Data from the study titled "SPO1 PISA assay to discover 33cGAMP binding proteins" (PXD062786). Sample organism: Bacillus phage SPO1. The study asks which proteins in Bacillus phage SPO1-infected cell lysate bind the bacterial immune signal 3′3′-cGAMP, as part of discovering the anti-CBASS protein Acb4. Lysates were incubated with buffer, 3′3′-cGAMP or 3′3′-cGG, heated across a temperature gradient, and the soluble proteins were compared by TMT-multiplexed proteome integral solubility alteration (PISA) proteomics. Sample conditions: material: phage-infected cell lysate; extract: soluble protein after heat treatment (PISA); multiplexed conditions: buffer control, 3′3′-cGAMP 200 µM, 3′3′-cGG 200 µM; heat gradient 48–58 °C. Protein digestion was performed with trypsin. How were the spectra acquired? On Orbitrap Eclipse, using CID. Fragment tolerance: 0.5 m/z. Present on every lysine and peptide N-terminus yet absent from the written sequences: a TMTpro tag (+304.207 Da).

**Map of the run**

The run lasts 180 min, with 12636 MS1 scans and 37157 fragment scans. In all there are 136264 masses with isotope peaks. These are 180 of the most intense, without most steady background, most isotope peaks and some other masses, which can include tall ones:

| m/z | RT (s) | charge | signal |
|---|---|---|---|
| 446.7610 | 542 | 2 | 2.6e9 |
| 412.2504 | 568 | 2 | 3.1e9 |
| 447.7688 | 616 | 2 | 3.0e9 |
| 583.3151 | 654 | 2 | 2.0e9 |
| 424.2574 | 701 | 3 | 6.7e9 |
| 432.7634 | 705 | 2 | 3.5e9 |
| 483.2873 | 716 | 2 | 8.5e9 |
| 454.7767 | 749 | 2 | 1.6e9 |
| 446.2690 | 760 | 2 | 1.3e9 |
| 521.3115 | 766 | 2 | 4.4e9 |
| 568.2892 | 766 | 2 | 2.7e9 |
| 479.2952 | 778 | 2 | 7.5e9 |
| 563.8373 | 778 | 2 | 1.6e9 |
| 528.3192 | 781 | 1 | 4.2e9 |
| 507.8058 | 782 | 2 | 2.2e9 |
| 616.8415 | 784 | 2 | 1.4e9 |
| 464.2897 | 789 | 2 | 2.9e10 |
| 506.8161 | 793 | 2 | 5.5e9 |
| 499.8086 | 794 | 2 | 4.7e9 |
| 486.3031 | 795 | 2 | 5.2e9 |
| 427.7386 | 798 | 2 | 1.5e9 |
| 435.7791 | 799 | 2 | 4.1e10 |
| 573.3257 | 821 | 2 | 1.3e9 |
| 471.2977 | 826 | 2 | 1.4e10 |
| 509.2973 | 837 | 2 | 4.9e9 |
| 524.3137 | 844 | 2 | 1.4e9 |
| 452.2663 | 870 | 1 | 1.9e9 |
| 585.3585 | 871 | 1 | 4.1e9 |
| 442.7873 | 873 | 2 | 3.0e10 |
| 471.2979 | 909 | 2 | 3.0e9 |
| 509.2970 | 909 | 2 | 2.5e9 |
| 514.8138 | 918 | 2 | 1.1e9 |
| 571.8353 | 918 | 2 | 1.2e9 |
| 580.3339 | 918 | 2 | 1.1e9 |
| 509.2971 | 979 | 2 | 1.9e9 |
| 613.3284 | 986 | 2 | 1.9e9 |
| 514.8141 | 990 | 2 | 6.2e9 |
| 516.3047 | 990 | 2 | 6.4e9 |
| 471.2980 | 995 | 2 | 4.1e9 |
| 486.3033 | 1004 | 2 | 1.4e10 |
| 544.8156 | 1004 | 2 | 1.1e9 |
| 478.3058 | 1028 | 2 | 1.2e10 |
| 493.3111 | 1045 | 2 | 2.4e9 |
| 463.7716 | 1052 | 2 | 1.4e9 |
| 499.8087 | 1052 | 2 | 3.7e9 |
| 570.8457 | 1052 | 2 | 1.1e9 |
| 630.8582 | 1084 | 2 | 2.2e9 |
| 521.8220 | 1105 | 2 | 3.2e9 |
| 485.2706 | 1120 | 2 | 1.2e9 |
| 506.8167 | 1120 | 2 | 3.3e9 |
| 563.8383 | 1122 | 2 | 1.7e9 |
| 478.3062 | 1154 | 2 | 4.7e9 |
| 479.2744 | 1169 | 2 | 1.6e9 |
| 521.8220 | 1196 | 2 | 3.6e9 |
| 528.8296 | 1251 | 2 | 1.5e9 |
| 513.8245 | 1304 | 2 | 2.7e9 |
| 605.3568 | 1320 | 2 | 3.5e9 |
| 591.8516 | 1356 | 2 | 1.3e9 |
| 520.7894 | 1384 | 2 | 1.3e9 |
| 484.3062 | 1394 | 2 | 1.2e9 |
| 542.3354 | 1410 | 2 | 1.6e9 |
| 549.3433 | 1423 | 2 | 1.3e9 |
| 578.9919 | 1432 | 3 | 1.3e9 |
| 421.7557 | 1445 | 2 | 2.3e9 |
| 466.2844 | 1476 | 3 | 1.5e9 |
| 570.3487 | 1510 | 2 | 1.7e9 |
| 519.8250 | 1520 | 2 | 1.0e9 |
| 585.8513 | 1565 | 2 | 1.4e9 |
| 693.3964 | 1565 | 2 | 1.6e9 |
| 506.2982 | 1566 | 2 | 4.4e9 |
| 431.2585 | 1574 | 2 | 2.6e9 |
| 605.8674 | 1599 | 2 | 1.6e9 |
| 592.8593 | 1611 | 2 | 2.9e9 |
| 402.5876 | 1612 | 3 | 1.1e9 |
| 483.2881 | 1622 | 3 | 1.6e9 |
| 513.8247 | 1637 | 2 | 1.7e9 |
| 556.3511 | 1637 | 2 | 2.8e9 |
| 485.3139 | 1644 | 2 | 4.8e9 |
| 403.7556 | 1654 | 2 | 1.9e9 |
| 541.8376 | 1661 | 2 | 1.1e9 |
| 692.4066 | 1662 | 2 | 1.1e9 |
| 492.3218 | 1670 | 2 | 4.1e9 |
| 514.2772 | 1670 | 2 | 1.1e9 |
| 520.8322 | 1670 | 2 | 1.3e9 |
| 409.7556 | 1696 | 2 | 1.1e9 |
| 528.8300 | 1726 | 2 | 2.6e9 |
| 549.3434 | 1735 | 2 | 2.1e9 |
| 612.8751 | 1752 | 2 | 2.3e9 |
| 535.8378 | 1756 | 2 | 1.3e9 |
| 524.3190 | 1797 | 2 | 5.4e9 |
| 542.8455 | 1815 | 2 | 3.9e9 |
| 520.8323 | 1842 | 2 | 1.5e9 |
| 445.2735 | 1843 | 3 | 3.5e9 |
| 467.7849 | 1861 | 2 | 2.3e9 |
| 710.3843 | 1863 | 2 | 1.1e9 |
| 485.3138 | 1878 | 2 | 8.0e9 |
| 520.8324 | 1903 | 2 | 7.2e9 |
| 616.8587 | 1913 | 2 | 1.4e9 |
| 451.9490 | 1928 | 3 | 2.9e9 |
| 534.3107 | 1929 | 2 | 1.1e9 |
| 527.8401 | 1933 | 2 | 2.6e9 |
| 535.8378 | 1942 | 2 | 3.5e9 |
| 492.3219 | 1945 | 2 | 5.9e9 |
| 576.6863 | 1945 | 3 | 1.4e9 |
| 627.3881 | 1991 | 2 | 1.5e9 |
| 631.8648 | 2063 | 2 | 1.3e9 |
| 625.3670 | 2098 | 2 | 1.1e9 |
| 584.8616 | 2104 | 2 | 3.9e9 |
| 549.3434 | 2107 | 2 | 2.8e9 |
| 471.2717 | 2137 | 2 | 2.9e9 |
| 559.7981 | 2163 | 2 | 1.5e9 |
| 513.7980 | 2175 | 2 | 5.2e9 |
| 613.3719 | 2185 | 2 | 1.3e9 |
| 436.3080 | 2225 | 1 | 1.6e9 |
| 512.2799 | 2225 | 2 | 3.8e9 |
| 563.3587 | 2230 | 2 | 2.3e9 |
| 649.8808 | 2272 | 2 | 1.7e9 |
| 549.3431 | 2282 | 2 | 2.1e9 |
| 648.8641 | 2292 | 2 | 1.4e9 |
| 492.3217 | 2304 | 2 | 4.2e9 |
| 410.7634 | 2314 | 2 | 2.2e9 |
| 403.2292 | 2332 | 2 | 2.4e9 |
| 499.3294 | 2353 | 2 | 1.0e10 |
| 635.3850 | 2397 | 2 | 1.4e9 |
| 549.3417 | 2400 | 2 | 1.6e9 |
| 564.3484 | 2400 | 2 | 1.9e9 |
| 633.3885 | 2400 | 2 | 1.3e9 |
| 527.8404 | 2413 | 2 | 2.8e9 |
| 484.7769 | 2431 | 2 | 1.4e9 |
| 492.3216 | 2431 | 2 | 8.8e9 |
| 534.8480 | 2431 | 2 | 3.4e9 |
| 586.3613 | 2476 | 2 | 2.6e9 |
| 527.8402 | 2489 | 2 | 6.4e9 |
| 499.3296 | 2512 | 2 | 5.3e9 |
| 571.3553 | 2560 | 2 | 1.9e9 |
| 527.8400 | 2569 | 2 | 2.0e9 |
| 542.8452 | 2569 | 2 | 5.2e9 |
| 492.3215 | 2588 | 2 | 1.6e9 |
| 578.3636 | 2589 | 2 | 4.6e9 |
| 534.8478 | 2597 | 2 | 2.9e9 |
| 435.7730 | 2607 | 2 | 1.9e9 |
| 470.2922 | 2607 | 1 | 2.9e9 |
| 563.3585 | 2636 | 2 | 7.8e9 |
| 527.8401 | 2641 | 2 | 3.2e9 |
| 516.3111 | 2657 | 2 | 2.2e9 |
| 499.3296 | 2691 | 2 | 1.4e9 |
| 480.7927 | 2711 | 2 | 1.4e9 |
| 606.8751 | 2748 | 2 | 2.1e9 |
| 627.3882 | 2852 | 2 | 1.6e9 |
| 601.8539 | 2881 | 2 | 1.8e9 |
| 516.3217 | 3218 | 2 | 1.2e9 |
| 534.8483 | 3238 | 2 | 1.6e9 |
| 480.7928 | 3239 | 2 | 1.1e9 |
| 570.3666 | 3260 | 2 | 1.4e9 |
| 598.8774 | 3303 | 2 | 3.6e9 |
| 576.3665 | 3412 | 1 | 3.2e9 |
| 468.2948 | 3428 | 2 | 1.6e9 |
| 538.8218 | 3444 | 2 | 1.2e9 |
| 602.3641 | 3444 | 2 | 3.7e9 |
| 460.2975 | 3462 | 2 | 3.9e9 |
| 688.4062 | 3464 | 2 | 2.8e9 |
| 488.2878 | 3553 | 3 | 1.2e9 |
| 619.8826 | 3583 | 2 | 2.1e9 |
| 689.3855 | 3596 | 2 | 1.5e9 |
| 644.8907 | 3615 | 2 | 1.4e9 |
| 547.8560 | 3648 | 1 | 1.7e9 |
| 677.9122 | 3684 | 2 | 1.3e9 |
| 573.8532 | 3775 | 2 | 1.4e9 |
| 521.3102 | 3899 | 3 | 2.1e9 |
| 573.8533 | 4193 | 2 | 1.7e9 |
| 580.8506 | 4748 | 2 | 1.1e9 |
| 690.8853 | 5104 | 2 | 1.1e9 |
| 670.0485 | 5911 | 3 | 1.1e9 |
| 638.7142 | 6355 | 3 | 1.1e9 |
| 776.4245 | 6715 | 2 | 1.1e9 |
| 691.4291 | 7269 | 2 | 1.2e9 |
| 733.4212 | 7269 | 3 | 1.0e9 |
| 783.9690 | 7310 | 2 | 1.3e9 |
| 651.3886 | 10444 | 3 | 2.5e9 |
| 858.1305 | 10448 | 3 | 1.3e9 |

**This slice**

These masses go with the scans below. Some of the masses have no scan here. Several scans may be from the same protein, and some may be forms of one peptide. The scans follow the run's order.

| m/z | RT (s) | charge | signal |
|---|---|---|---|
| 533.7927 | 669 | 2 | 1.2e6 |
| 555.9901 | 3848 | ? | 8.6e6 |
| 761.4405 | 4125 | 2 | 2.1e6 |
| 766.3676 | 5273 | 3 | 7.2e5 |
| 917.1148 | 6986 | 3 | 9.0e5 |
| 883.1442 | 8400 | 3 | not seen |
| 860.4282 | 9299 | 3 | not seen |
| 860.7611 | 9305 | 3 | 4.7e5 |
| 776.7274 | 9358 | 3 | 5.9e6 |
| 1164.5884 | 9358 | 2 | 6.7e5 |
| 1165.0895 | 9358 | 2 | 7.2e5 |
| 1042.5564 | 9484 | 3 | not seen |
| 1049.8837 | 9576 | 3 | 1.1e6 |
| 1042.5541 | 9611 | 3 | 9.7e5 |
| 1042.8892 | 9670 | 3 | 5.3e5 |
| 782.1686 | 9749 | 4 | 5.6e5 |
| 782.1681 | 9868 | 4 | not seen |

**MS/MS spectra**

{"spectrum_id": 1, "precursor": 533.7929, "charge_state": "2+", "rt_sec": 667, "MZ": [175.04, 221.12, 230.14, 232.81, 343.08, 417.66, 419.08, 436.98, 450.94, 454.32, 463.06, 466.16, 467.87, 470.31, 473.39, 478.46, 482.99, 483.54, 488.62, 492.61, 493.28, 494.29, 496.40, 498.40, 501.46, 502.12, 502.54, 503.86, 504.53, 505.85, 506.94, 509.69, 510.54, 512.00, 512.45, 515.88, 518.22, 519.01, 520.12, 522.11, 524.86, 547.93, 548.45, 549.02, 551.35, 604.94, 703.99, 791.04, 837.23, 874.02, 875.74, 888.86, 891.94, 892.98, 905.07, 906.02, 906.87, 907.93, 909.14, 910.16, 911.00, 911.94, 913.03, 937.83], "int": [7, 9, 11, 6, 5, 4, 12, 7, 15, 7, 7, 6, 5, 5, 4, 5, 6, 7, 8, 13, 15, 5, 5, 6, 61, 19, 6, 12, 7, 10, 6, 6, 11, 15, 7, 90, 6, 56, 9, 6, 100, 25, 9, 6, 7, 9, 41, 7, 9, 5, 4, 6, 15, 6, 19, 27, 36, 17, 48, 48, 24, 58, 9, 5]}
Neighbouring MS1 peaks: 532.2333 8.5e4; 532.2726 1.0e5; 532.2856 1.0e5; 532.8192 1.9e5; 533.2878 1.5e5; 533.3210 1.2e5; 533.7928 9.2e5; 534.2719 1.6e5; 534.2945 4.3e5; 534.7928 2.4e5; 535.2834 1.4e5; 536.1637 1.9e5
Peak assignments:
y1 175.04
y5 519.01
b1 419.08
b2 547.93
b3 604.94
b4 703.99
b5 791.04
precursor-H2O^2 524.86
Proposed sequence: NEGVSTR
Confidence: very likely, 95%

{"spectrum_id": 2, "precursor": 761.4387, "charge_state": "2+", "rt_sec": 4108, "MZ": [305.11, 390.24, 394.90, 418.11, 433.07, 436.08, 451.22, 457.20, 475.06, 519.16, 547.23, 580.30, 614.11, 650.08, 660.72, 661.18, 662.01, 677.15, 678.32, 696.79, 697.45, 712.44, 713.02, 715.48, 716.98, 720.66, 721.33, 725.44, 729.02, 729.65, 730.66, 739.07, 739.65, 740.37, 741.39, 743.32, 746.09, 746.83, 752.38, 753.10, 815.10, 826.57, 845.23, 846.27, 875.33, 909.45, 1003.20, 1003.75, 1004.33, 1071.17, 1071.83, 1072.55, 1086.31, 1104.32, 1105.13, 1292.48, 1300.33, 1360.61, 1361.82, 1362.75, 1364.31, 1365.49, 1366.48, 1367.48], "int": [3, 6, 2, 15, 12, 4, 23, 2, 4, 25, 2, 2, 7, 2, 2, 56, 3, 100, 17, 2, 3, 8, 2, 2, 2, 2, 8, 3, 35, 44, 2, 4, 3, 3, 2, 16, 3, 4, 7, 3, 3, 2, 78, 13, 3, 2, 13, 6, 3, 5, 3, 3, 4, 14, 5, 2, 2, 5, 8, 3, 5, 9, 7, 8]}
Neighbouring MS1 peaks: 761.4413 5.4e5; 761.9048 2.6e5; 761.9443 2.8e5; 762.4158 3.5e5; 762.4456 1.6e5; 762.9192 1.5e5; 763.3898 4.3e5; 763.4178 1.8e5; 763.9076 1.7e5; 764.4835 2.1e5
Peak assignments:
y1 451.22
y2 580.30
y3 677.15
y6 1003.20
y7 1104.32
b1 418.11
b2 519.16
b5 845.23
y1-H2O 433.07
y7-H2O 1086.31
b4-H2O 712.44
a1 390.24
precursor-H2O^2 752.38
y3 iso1 678.32
b5 iso1 846.27
y7 iso1 1105.13
Proposed sequence: LTPNDPEK
Confidence: likely, 65%

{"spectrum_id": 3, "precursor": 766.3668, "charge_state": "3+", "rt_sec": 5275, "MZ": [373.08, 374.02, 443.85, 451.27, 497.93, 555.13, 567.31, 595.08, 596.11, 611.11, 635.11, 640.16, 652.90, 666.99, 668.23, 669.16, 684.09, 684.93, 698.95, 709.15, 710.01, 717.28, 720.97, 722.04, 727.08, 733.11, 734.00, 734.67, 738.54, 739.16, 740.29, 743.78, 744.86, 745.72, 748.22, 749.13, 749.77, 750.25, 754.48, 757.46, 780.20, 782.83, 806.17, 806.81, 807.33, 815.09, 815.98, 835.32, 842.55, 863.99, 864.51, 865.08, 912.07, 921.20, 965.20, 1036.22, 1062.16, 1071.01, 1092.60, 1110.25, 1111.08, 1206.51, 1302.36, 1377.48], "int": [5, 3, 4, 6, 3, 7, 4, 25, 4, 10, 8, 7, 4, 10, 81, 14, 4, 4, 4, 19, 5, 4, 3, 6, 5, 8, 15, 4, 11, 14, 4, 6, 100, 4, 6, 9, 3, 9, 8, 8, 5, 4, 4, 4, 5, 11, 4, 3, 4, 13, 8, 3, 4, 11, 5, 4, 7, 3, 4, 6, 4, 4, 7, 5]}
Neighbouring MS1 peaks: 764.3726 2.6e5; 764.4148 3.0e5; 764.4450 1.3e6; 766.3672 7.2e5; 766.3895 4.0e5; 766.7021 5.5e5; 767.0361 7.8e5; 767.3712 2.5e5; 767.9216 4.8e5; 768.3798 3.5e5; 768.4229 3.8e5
Peak assignments:
y5 595.08
y6 709.15
y7 780.20
y10 1110.25
y14^2 815.09
b2 555.13
b3 668.23
b10-H2O^2 750.25
a3 640.16
y5 iso1 596.11
b3 iso1 669.16
y6 iso1 710.01
y10 iso1 1111.08
Proposed sequence: SYIPM[+15.9949]QFDNTANPDAHR
Confidence: near certain, 99%

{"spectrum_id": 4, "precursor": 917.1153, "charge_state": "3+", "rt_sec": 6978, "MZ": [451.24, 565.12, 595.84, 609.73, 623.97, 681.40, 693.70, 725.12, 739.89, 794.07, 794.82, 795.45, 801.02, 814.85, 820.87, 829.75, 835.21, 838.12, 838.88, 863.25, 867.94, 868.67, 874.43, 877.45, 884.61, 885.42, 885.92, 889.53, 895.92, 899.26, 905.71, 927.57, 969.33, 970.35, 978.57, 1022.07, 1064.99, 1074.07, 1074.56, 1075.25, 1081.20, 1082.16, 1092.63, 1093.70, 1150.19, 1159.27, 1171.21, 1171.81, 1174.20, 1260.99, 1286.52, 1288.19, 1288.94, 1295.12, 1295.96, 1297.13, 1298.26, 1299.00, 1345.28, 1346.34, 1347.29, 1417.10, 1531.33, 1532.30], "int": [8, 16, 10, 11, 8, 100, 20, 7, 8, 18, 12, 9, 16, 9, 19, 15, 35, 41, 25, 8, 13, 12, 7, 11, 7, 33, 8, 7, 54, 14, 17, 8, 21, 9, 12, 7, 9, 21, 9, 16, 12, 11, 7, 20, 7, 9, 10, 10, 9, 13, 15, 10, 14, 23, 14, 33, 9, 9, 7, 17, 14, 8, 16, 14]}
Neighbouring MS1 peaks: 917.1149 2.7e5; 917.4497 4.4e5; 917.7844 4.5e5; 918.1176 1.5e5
Peak assignments:
y1 451.24
y2 565.12
y6 1081.20
y7^2 609.73
y12^2 838.12
y13^2 895.92
b3 725.12
b6 1074.07
b9 1345.28
b11 1531.33
b12^2 835.21
b13^2 927.57
b14^2 978.57
b16^2 1092.63
y4 or b4-H2O 794.07
y14^2 or b14-H2O^2 969.33
b11 iso1 1532.30
Proposed sequence: EYQSFDVGDADHWTTQNK
Confidence: near certain, 99%

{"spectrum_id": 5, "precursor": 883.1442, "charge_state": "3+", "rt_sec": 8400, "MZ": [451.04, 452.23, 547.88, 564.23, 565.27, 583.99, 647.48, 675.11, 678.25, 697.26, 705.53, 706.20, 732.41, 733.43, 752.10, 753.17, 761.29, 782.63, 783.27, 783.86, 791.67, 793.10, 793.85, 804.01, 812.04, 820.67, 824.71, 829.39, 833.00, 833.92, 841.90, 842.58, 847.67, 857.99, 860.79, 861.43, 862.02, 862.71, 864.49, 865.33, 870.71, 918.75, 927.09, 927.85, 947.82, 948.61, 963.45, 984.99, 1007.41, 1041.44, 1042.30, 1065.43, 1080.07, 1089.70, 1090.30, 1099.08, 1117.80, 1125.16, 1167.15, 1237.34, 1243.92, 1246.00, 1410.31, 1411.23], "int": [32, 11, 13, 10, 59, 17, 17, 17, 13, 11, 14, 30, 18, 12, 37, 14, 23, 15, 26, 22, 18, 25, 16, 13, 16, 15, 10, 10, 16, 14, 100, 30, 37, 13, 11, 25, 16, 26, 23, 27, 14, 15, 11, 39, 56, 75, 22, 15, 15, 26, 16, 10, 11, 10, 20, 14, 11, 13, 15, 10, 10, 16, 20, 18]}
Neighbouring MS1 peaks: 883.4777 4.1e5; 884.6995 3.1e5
Peak assignments:
y1 451.04
y9^2 678.25
y14^2 963.45
b8^2 647.48
b9^2 697.26
b14^2 984.99
y4 or y12^2 842.58
y15^2 or b15-H2O^2 1041.44
b16^2 or y16^2 1099.08
Proposed sequence: M[+15.9949]NRELSIEVRGEAYMPK
Confidence: toss-up, 60%

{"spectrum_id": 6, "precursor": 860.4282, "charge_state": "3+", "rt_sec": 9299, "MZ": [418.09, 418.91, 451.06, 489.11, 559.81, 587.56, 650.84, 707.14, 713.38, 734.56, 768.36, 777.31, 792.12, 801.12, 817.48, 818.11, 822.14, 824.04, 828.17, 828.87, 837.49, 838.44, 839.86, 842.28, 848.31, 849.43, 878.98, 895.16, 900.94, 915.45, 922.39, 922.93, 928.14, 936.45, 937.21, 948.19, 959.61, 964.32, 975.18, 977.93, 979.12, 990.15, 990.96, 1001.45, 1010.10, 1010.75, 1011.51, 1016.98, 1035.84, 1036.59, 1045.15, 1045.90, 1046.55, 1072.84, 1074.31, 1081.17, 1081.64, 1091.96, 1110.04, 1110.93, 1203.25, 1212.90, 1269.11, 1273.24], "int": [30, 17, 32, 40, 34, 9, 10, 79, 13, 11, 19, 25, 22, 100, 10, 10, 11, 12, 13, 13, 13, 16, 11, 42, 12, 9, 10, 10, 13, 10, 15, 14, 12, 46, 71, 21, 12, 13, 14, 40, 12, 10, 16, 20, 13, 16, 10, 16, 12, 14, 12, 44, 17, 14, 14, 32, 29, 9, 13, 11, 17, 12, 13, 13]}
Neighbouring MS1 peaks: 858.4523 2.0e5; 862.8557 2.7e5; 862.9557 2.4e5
Peak assignments:
y5 489.11
y7 707.14
b12^2 801.12
b15^2 937.21
b17^2 1045.90
b19^2 1110.04
y11-NH3 1074.31
b7-H2O 964.32
b16-H2O^2 1001.45
b1 or y4 418.09
y21^2 or b18^2 1081.17
Proposed sequence: ISAAYGDYQTNIDGVFAAGDAR
Confidence: very likely, 90%

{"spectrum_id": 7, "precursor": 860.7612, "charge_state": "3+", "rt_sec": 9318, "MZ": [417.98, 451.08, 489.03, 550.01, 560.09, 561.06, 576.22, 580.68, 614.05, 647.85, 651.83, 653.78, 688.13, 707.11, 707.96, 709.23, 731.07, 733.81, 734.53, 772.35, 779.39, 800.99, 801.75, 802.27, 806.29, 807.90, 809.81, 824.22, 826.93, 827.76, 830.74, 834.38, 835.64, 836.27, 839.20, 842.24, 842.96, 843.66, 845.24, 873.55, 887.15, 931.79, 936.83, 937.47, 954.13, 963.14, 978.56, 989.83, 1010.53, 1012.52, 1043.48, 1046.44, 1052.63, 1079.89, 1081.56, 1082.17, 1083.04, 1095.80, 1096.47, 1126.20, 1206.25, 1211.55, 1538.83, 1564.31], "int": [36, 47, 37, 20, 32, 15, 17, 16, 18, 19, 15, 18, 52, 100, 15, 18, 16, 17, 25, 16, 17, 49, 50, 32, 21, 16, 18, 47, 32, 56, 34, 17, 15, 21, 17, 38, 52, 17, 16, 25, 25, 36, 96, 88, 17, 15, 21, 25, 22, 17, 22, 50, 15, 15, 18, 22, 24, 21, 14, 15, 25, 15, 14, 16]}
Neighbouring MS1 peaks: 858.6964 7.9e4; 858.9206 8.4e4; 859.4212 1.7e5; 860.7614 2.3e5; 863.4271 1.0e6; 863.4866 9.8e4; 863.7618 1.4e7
Peak assignments:
y4 417.98
y5 489.03
y6 560.09
y7 707.11
y8 806.29
y13^2 653.78
b3 576.22
b12^2 801.75
b14^2 887.15
b15^2 936.83
b16^2 1010.53
b17^2 1046.44
y9-H2O 845.24
b18^2 or y21^2 1081.56
y6 iso1 561.06
y7 iso1 707.96
Proposed sequence: ISAAYGDYQTNIDGVFAAGDAR at M+1
Confidence: very likely, 90%

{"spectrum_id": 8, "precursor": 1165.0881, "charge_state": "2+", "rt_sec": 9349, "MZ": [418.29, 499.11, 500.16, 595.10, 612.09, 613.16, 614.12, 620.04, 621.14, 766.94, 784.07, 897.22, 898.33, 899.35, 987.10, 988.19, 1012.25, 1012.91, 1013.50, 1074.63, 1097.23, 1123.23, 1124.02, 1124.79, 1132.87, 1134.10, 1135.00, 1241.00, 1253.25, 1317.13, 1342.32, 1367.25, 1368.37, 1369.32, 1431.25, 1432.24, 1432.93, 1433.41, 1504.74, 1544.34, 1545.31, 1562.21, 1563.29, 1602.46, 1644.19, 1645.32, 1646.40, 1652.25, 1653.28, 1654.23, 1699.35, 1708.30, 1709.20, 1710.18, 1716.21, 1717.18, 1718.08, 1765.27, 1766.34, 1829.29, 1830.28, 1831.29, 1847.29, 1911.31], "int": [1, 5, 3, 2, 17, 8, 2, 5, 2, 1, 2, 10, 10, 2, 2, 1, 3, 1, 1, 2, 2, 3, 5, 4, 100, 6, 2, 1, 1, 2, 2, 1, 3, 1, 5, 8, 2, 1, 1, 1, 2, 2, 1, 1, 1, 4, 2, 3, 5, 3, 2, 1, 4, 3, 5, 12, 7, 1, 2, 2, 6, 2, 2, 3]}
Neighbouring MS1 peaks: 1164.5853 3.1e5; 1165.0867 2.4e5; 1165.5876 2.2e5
Peak assignments:
y4 499.11
y5 612.09
y8 897.22
y9 1012.25
b3 620.04
b6 987.10
b10 1431.25
y10-H2O 1123.23
y5 iso1 613.16
b3 iso1 621.14
b6 iso1 988.19
Proposed sequence: LSDM[+15.9949]GYTVEDLGDIPINR at M+1
Confidence: near certain, 99%

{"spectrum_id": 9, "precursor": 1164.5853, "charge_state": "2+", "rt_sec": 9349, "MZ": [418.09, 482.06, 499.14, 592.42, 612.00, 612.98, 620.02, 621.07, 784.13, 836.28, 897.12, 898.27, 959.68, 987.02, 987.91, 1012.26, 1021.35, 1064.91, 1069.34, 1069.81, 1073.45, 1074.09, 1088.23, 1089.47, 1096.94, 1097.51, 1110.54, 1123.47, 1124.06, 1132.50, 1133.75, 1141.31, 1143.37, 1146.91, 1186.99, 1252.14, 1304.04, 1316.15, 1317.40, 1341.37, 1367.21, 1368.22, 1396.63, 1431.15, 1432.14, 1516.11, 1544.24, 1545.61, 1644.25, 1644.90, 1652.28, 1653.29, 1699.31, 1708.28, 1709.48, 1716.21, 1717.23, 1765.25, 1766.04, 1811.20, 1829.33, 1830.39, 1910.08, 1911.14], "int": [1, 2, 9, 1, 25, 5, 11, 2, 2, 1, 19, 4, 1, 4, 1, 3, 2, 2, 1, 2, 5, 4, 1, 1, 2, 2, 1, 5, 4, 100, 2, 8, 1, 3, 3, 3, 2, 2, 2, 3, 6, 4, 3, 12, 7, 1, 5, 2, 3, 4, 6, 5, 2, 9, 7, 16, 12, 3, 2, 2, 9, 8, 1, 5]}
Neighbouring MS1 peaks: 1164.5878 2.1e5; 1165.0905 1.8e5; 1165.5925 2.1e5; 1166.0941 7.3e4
Peak assignments:
y4 499.14
y5 612.00
y7 784.13
y8 897.12
y9 1012.26
y10 1141.31
y12 1341.37
b3 620.02
y4-NH3 482.06
y10-H2O 1123.47
y5 iso1 612.98
b3 iso1 621.07
y8 iso1 898.27
Proposed sequence: LSDM[+15.9949]GYTVEDLGDIPINR
Confidence: near certain, 99%

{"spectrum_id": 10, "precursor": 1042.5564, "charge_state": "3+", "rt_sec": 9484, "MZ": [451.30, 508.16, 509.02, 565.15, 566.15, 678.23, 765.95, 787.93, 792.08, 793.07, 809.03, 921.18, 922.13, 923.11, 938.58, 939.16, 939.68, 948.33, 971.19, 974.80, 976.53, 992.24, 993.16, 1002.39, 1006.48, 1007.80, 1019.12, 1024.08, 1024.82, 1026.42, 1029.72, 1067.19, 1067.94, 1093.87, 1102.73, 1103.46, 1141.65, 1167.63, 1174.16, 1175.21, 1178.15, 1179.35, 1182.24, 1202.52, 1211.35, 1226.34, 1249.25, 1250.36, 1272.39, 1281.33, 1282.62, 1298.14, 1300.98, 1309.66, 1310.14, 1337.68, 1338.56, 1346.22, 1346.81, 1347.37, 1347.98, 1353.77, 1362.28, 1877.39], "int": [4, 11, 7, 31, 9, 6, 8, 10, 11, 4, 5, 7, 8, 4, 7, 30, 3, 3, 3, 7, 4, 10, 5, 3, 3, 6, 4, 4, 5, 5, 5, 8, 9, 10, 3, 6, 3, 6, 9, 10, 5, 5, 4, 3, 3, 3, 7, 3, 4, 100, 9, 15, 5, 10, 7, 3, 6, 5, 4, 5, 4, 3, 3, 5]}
Peak assignments:
y2 508.16
y3 565.15
y4 678.23
y5 792.08
y6 921.18
y7 992.24
y9 1178.15
y10 1249.25
y11 1362.28
y17^2 976.53
b8 1174.16
b15^2 939.16
b18^2 1067.94
b19^2 1102.73
b22^2 1281.33
b23^2 1309.66
b19-H2O^2 1093.87
y3 iso1 566.15
y5 iso1 793.07
y7 iso1 993.16
y10 iso1 1250.36
Proposed sequence: SADQQLQVTATTSQIADAAENIGGK
Confidence: near certain, 99%

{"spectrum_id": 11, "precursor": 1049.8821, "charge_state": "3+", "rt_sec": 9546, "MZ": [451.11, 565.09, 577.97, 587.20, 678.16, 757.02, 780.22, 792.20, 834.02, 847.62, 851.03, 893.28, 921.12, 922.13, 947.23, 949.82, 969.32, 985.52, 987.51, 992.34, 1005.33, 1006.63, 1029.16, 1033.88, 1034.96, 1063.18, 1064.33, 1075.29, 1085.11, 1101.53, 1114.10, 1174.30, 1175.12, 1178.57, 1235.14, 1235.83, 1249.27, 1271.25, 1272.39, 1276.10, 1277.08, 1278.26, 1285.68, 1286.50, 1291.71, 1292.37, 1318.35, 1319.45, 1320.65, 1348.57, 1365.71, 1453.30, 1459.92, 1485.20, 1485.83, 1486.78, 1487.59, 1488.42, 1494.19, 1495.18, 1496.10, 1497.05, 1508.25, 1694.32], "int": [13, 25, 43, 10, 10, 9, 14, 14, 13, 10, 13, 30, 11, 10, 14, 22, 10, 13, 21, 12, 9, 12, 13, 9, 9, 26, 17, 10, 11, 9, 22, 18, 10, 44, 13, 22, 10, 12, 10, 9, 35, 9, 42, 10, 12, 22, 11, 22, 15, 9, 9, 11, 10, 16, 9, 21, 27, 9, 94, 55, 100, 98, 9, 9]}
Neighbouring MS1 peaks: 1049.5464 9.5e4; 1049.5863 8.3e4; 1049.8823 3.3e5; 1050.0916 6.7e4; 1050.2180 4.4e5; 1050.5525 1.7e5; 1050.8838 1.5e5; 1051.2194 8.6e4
Compared with scan 10, the neutral mass is about 21.98 Da heavier. Shared peaks include that scan's b8, y3, y4, y5, y6 and y7. Moved by the same mass, divided by the ion's charge: that scan's b19^2 to 1114.10, b22^2 to 1292.37, y10 to 1271.25, y17^2 to 987.51.
Peak assignments:
y1 451.11
y3 565.09
y4 678.16
y5 792.20
y6 921.12
y7 992.34
y8 1063.18
y10 1271.25
y12^2 757.02
y14^2 851.03
y17^2 987.51
y22^2 1285.68
b3 577.97
b5 834.02
b6 947.23
b7 1075.29
b8 1174.30
b19^2 1114.10
b20^2 1178.57
b21^2 1235.83
b22^2 1292.37
b17-H2O^2 1033.88
y8 iso1 1064.33
b8 iso1 1175.12
y10 iso1 1272.39
Proposed sequence: SADQQLQVTATTSQIADAAENIGGK, carrying a sodium ion in place of a proton (+21.982 Da) at an undetermined site
Confidence: very likely, 90%

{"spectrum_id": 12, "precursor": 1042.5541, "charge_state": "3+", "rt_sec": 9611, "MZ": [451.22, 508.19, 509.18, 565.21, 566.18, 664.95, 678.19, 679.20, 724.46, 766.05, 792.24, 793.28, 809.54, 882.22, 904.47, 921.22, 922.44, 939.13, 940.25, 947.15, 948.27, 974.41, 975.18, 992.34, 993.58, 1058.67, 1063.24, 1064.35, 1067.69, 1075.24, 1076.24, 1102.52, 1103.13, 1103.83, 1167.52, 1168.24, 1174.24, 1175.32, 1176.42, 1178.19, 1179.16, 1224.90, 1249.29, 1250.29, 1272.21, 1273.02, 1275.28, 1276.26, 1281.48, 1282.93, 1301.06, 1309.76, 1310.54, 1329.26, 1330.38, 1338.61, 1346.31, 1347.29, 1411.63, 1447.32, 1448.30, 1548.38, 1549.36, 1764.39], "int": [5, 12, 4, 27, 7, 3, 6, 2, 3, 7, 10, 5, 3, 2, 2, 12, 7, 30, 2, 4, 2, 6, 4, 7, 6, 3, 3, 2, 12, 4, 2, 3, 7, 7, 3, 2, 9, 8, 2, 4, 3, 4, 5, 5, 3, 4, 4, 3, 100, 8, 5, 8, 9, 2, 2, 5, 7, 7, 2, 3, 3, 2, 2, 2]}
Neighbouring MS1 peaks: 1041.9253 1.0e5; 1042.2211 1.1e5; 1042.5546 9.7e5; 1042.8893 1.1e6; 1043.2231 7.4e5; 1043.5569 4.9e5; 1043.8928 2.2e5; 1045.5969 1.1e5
The same precursor as scan 10, but 2 min later. Shared peaks include that scan's b18^2, b22^2, y2, y3, y4, y5, y6 and y7.
Peak assignments:
y1 451.22
y2 508.19
y3 565.21
y4 678.19
y5 792.24
y6 921.22
y7 992.34
y8 1063.24
b6 947.15
b7 1075.24
b8 1174.24
b15^2 939.13
b18^2 1067.69
b20^2 1167.52
b22^2 1281.48
y2 iso1 509.18
y3 iso1 566.18
y4 iso1 679.20
y5 iso1 793.28
b6 iso1 948.27
b7 iso1 1076.24
b8 iso1 1175.32
Proposed sequence: SADQQLQVTATTSQIADAAENIGGK
Confidence: near certain, 99%

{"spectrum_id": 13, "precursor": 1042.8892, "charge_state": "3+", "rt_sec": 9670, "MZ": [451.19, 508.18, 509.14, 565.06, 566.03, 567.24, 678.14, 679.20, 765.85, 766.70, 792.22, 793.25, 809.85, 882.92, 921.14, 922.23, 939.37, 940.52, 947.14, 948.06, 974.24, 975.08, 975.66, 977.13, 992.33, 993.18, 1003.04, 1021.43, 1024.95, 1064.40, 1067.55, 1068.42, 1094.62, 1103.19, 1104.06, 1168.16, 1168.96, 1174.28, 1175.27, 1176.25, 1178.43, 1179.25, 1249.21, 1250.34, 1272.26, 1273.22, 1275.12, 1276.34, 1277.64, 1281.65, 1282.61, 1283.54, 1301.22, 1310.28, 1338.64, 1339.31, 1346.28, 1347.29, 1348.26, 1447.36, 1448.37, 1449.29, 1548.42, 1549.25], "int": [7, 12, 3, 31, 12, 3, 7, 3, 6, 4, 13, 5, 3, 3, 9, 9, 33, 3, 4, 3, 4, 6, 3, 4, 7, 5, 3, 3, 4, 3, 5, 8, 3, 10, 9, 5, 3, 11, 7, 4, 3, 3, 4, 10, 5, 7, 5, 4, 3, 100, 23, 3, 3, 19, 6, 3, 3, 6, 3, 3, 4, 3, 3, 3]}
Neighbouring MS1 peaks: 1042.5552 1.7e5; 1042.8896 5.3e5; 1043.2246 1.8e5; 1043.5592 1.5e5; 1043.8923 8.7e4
Peak assignments:
y1 451.19
y2 508.18
y3 565.06
y5 792.22
y6 921.14
y7 992.33
y9 1178.43
y22^2 1275.12
b6 947.14
b8 1174.28
b12 1548.42
b15^2 939.37
b19^2 1103.19
b22^2 1281.65
b23^2 1310.28
b24^2 1338.64
y2 iso1 509.14
y3 iso1 566.03
y5 iso1 793.25
b6 iso1 948.06
y7 iso1 993.18
b8 iso1 1175.27
y9 iso1 1179.25
Proposed sequence: SADQQLQVTATTSQ[+0.9840]IADAAENIGGK
Confidence: long shot, 20%
Runners-up: SADQQLQ[+0.9840]VTATTSQIADAAENIGGK - long shot, 20%; SADQQ[+0.9840]LQVTATTSQIADAAENIGGK - long shot, 10%; SADQQLQVTATTSQIADAAEN[+0.9840]IGGK - long shot, 10%
The peaks do not settle the modification site.

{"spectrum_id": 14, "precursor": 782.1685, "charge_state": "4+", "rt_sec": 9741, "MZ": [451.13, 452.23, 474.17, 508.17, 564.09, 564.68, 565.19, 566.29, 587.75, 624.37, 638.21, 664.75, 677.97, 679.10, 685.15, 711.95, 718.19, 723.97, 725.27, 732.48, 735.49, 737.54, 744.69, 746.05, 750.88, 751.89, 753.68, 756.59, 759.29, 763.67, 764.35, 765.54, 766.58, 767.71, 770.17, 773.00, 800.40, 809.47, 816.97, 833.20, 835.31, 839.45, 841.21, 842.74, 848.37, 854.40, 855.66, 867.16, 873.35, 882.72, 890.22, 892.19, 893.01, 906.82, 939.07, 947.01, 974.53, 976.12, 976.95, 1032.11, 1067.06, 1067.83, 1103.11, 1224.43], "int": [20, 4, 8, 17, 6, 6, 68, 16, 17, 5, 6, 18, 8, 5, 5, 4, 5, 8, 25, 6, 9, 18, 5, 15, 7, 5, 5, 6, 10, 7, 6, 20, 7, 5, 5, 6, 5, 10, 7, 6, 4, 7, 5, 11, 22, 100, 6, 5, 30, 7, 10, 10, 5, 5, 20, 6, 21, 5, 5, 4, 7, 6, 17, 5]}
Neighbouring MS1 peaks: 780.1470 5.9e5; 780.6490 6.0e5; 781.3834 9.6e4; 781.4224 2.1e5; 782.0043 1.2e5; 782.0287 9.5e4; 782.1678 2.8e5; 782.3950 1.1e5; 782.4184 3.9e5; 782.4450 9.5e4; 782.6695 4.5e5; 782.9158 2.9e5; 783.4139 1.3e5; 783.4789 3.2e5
Same neutral mass as scan 10, in a different charge state, but 4 min later. The peaks in common include scan 10's b15^2, b19^2, y2 and y3.
Peak assignments:
y1 451.13
y2 508.17
y3 565.19
y12^2 746.05
y15^2 890.22
b6^2 474.17
b8^2 587.75
b15^2 939.07
b16^2 974.53
b19^2 1103.11
b13-H2O^2 809.47
b14-H2O^2 873.35
y1 iso1 452.23
y3 iso1 566.29
Proposed sequence: SADQQLQVTATTSQIADAAENIGGK
Confidence: very likely, 90%

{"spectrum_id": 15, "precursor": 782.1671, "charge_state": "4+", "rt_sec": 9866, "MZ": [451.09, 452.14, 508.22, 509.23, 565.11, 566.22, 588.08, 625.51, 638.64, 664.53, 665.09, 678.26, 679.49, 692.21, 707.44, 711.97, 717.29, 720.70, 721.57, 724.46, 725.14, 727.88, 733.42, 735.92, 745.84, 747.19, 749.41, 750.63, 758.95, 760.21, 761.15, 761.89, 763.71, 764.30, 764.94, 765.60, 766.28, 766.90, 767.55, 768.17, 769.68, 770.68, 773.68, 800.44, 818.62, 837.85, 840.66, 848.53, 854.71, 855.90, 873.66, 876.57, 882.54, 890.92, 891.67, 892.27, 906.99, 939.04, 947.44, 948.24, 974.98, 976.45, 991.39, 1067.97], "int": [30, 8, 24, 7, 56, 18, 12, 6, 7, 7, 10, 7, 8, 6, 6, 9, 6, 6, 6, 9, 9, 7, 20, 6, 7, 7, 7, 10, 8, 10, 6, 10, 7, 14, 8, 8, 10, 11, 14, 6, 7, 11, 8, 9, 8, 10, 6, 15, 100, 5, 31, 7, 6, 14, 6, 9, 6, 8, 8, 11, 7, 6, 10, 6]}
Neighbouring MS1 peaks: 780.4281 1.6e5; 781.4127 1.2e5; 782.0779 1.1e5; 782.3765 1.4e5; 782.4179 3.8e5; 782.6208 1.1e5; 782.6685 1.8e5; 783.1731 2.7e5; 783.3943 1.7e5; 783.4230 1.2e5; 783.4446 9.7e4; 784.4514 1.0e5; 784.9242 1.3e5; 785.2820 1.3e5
Same neutral mass as scan 12, in a different charge state, but 4 min later. Shared peaks include scan 12's b6, b15^2, y1, y2, y3 and y4.
Peak assignments:
y1 451.09
y2 508.22
y3 565.11
y4 678.26
y12^2 745.84
y17^2 976.45
b6 947.44
b15^2 939.04
b14-H2O^2 873.66
y1 iso1 452.14
y2 iso1 509.23
y3 iso1 566.22
Proposed sequence: SADQQLQVTATTSQIADAAENIGGK
Confidence: very likely, 90%

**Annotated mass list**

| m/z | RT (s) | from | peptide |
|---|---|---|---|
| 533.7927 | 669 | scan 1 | NEGVSTR |
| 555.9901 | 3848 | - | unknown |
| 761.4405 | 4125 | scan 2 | LTPNDPEK (uncertain) |
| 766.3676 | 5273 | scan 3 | SYIPM[+15.9949]QFDNTANPDAHR |
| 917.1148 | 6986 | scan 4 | EYQSFDVGDADHWTTQNK |
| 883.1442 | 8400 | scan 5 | M[+15.9949]NRELSIEVRGEAYMPK (uncertain) |
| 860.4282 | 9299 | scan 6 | ISAAYGDYQTNIDGVFAAGDAR |
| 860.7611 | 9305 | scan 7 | ISAAYGDYQTNIDGVFAAGDAR at M+1 |
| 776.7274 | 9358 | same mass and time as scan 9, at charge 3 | LSDM[+15.9949]GYTVEDLGDIPINR |
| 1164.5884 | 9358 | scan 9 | LSDM[+15.9949]GYTVEDLGDIPINR |
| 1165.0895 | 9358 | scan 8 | LSDM[+15.9949]GYTVEDLGDIPINR at M+1 |
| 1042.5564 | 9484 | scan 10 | SADQQLQVTATTSQIADAAENIGGK |
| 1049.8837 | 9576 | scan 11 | SADQQLQVTATTSQIADAAENIGGK, carrying a sodium ion in place of a proton (+21.982 Da) at an undetermined site |
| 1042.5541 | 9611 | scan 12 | SADQQLQVTATTSQIADAAENIGGK |
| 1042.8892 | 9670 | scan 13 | SADQQLQVTATTSQ[+0.9840]IADAAENIGGK (only a guess) |
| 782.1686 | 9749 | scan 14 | SADQQLQVTATTSQIADAAENIGGK |
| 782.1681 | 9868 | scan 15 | SADQQLQVTATTSQIADAAENIGGK |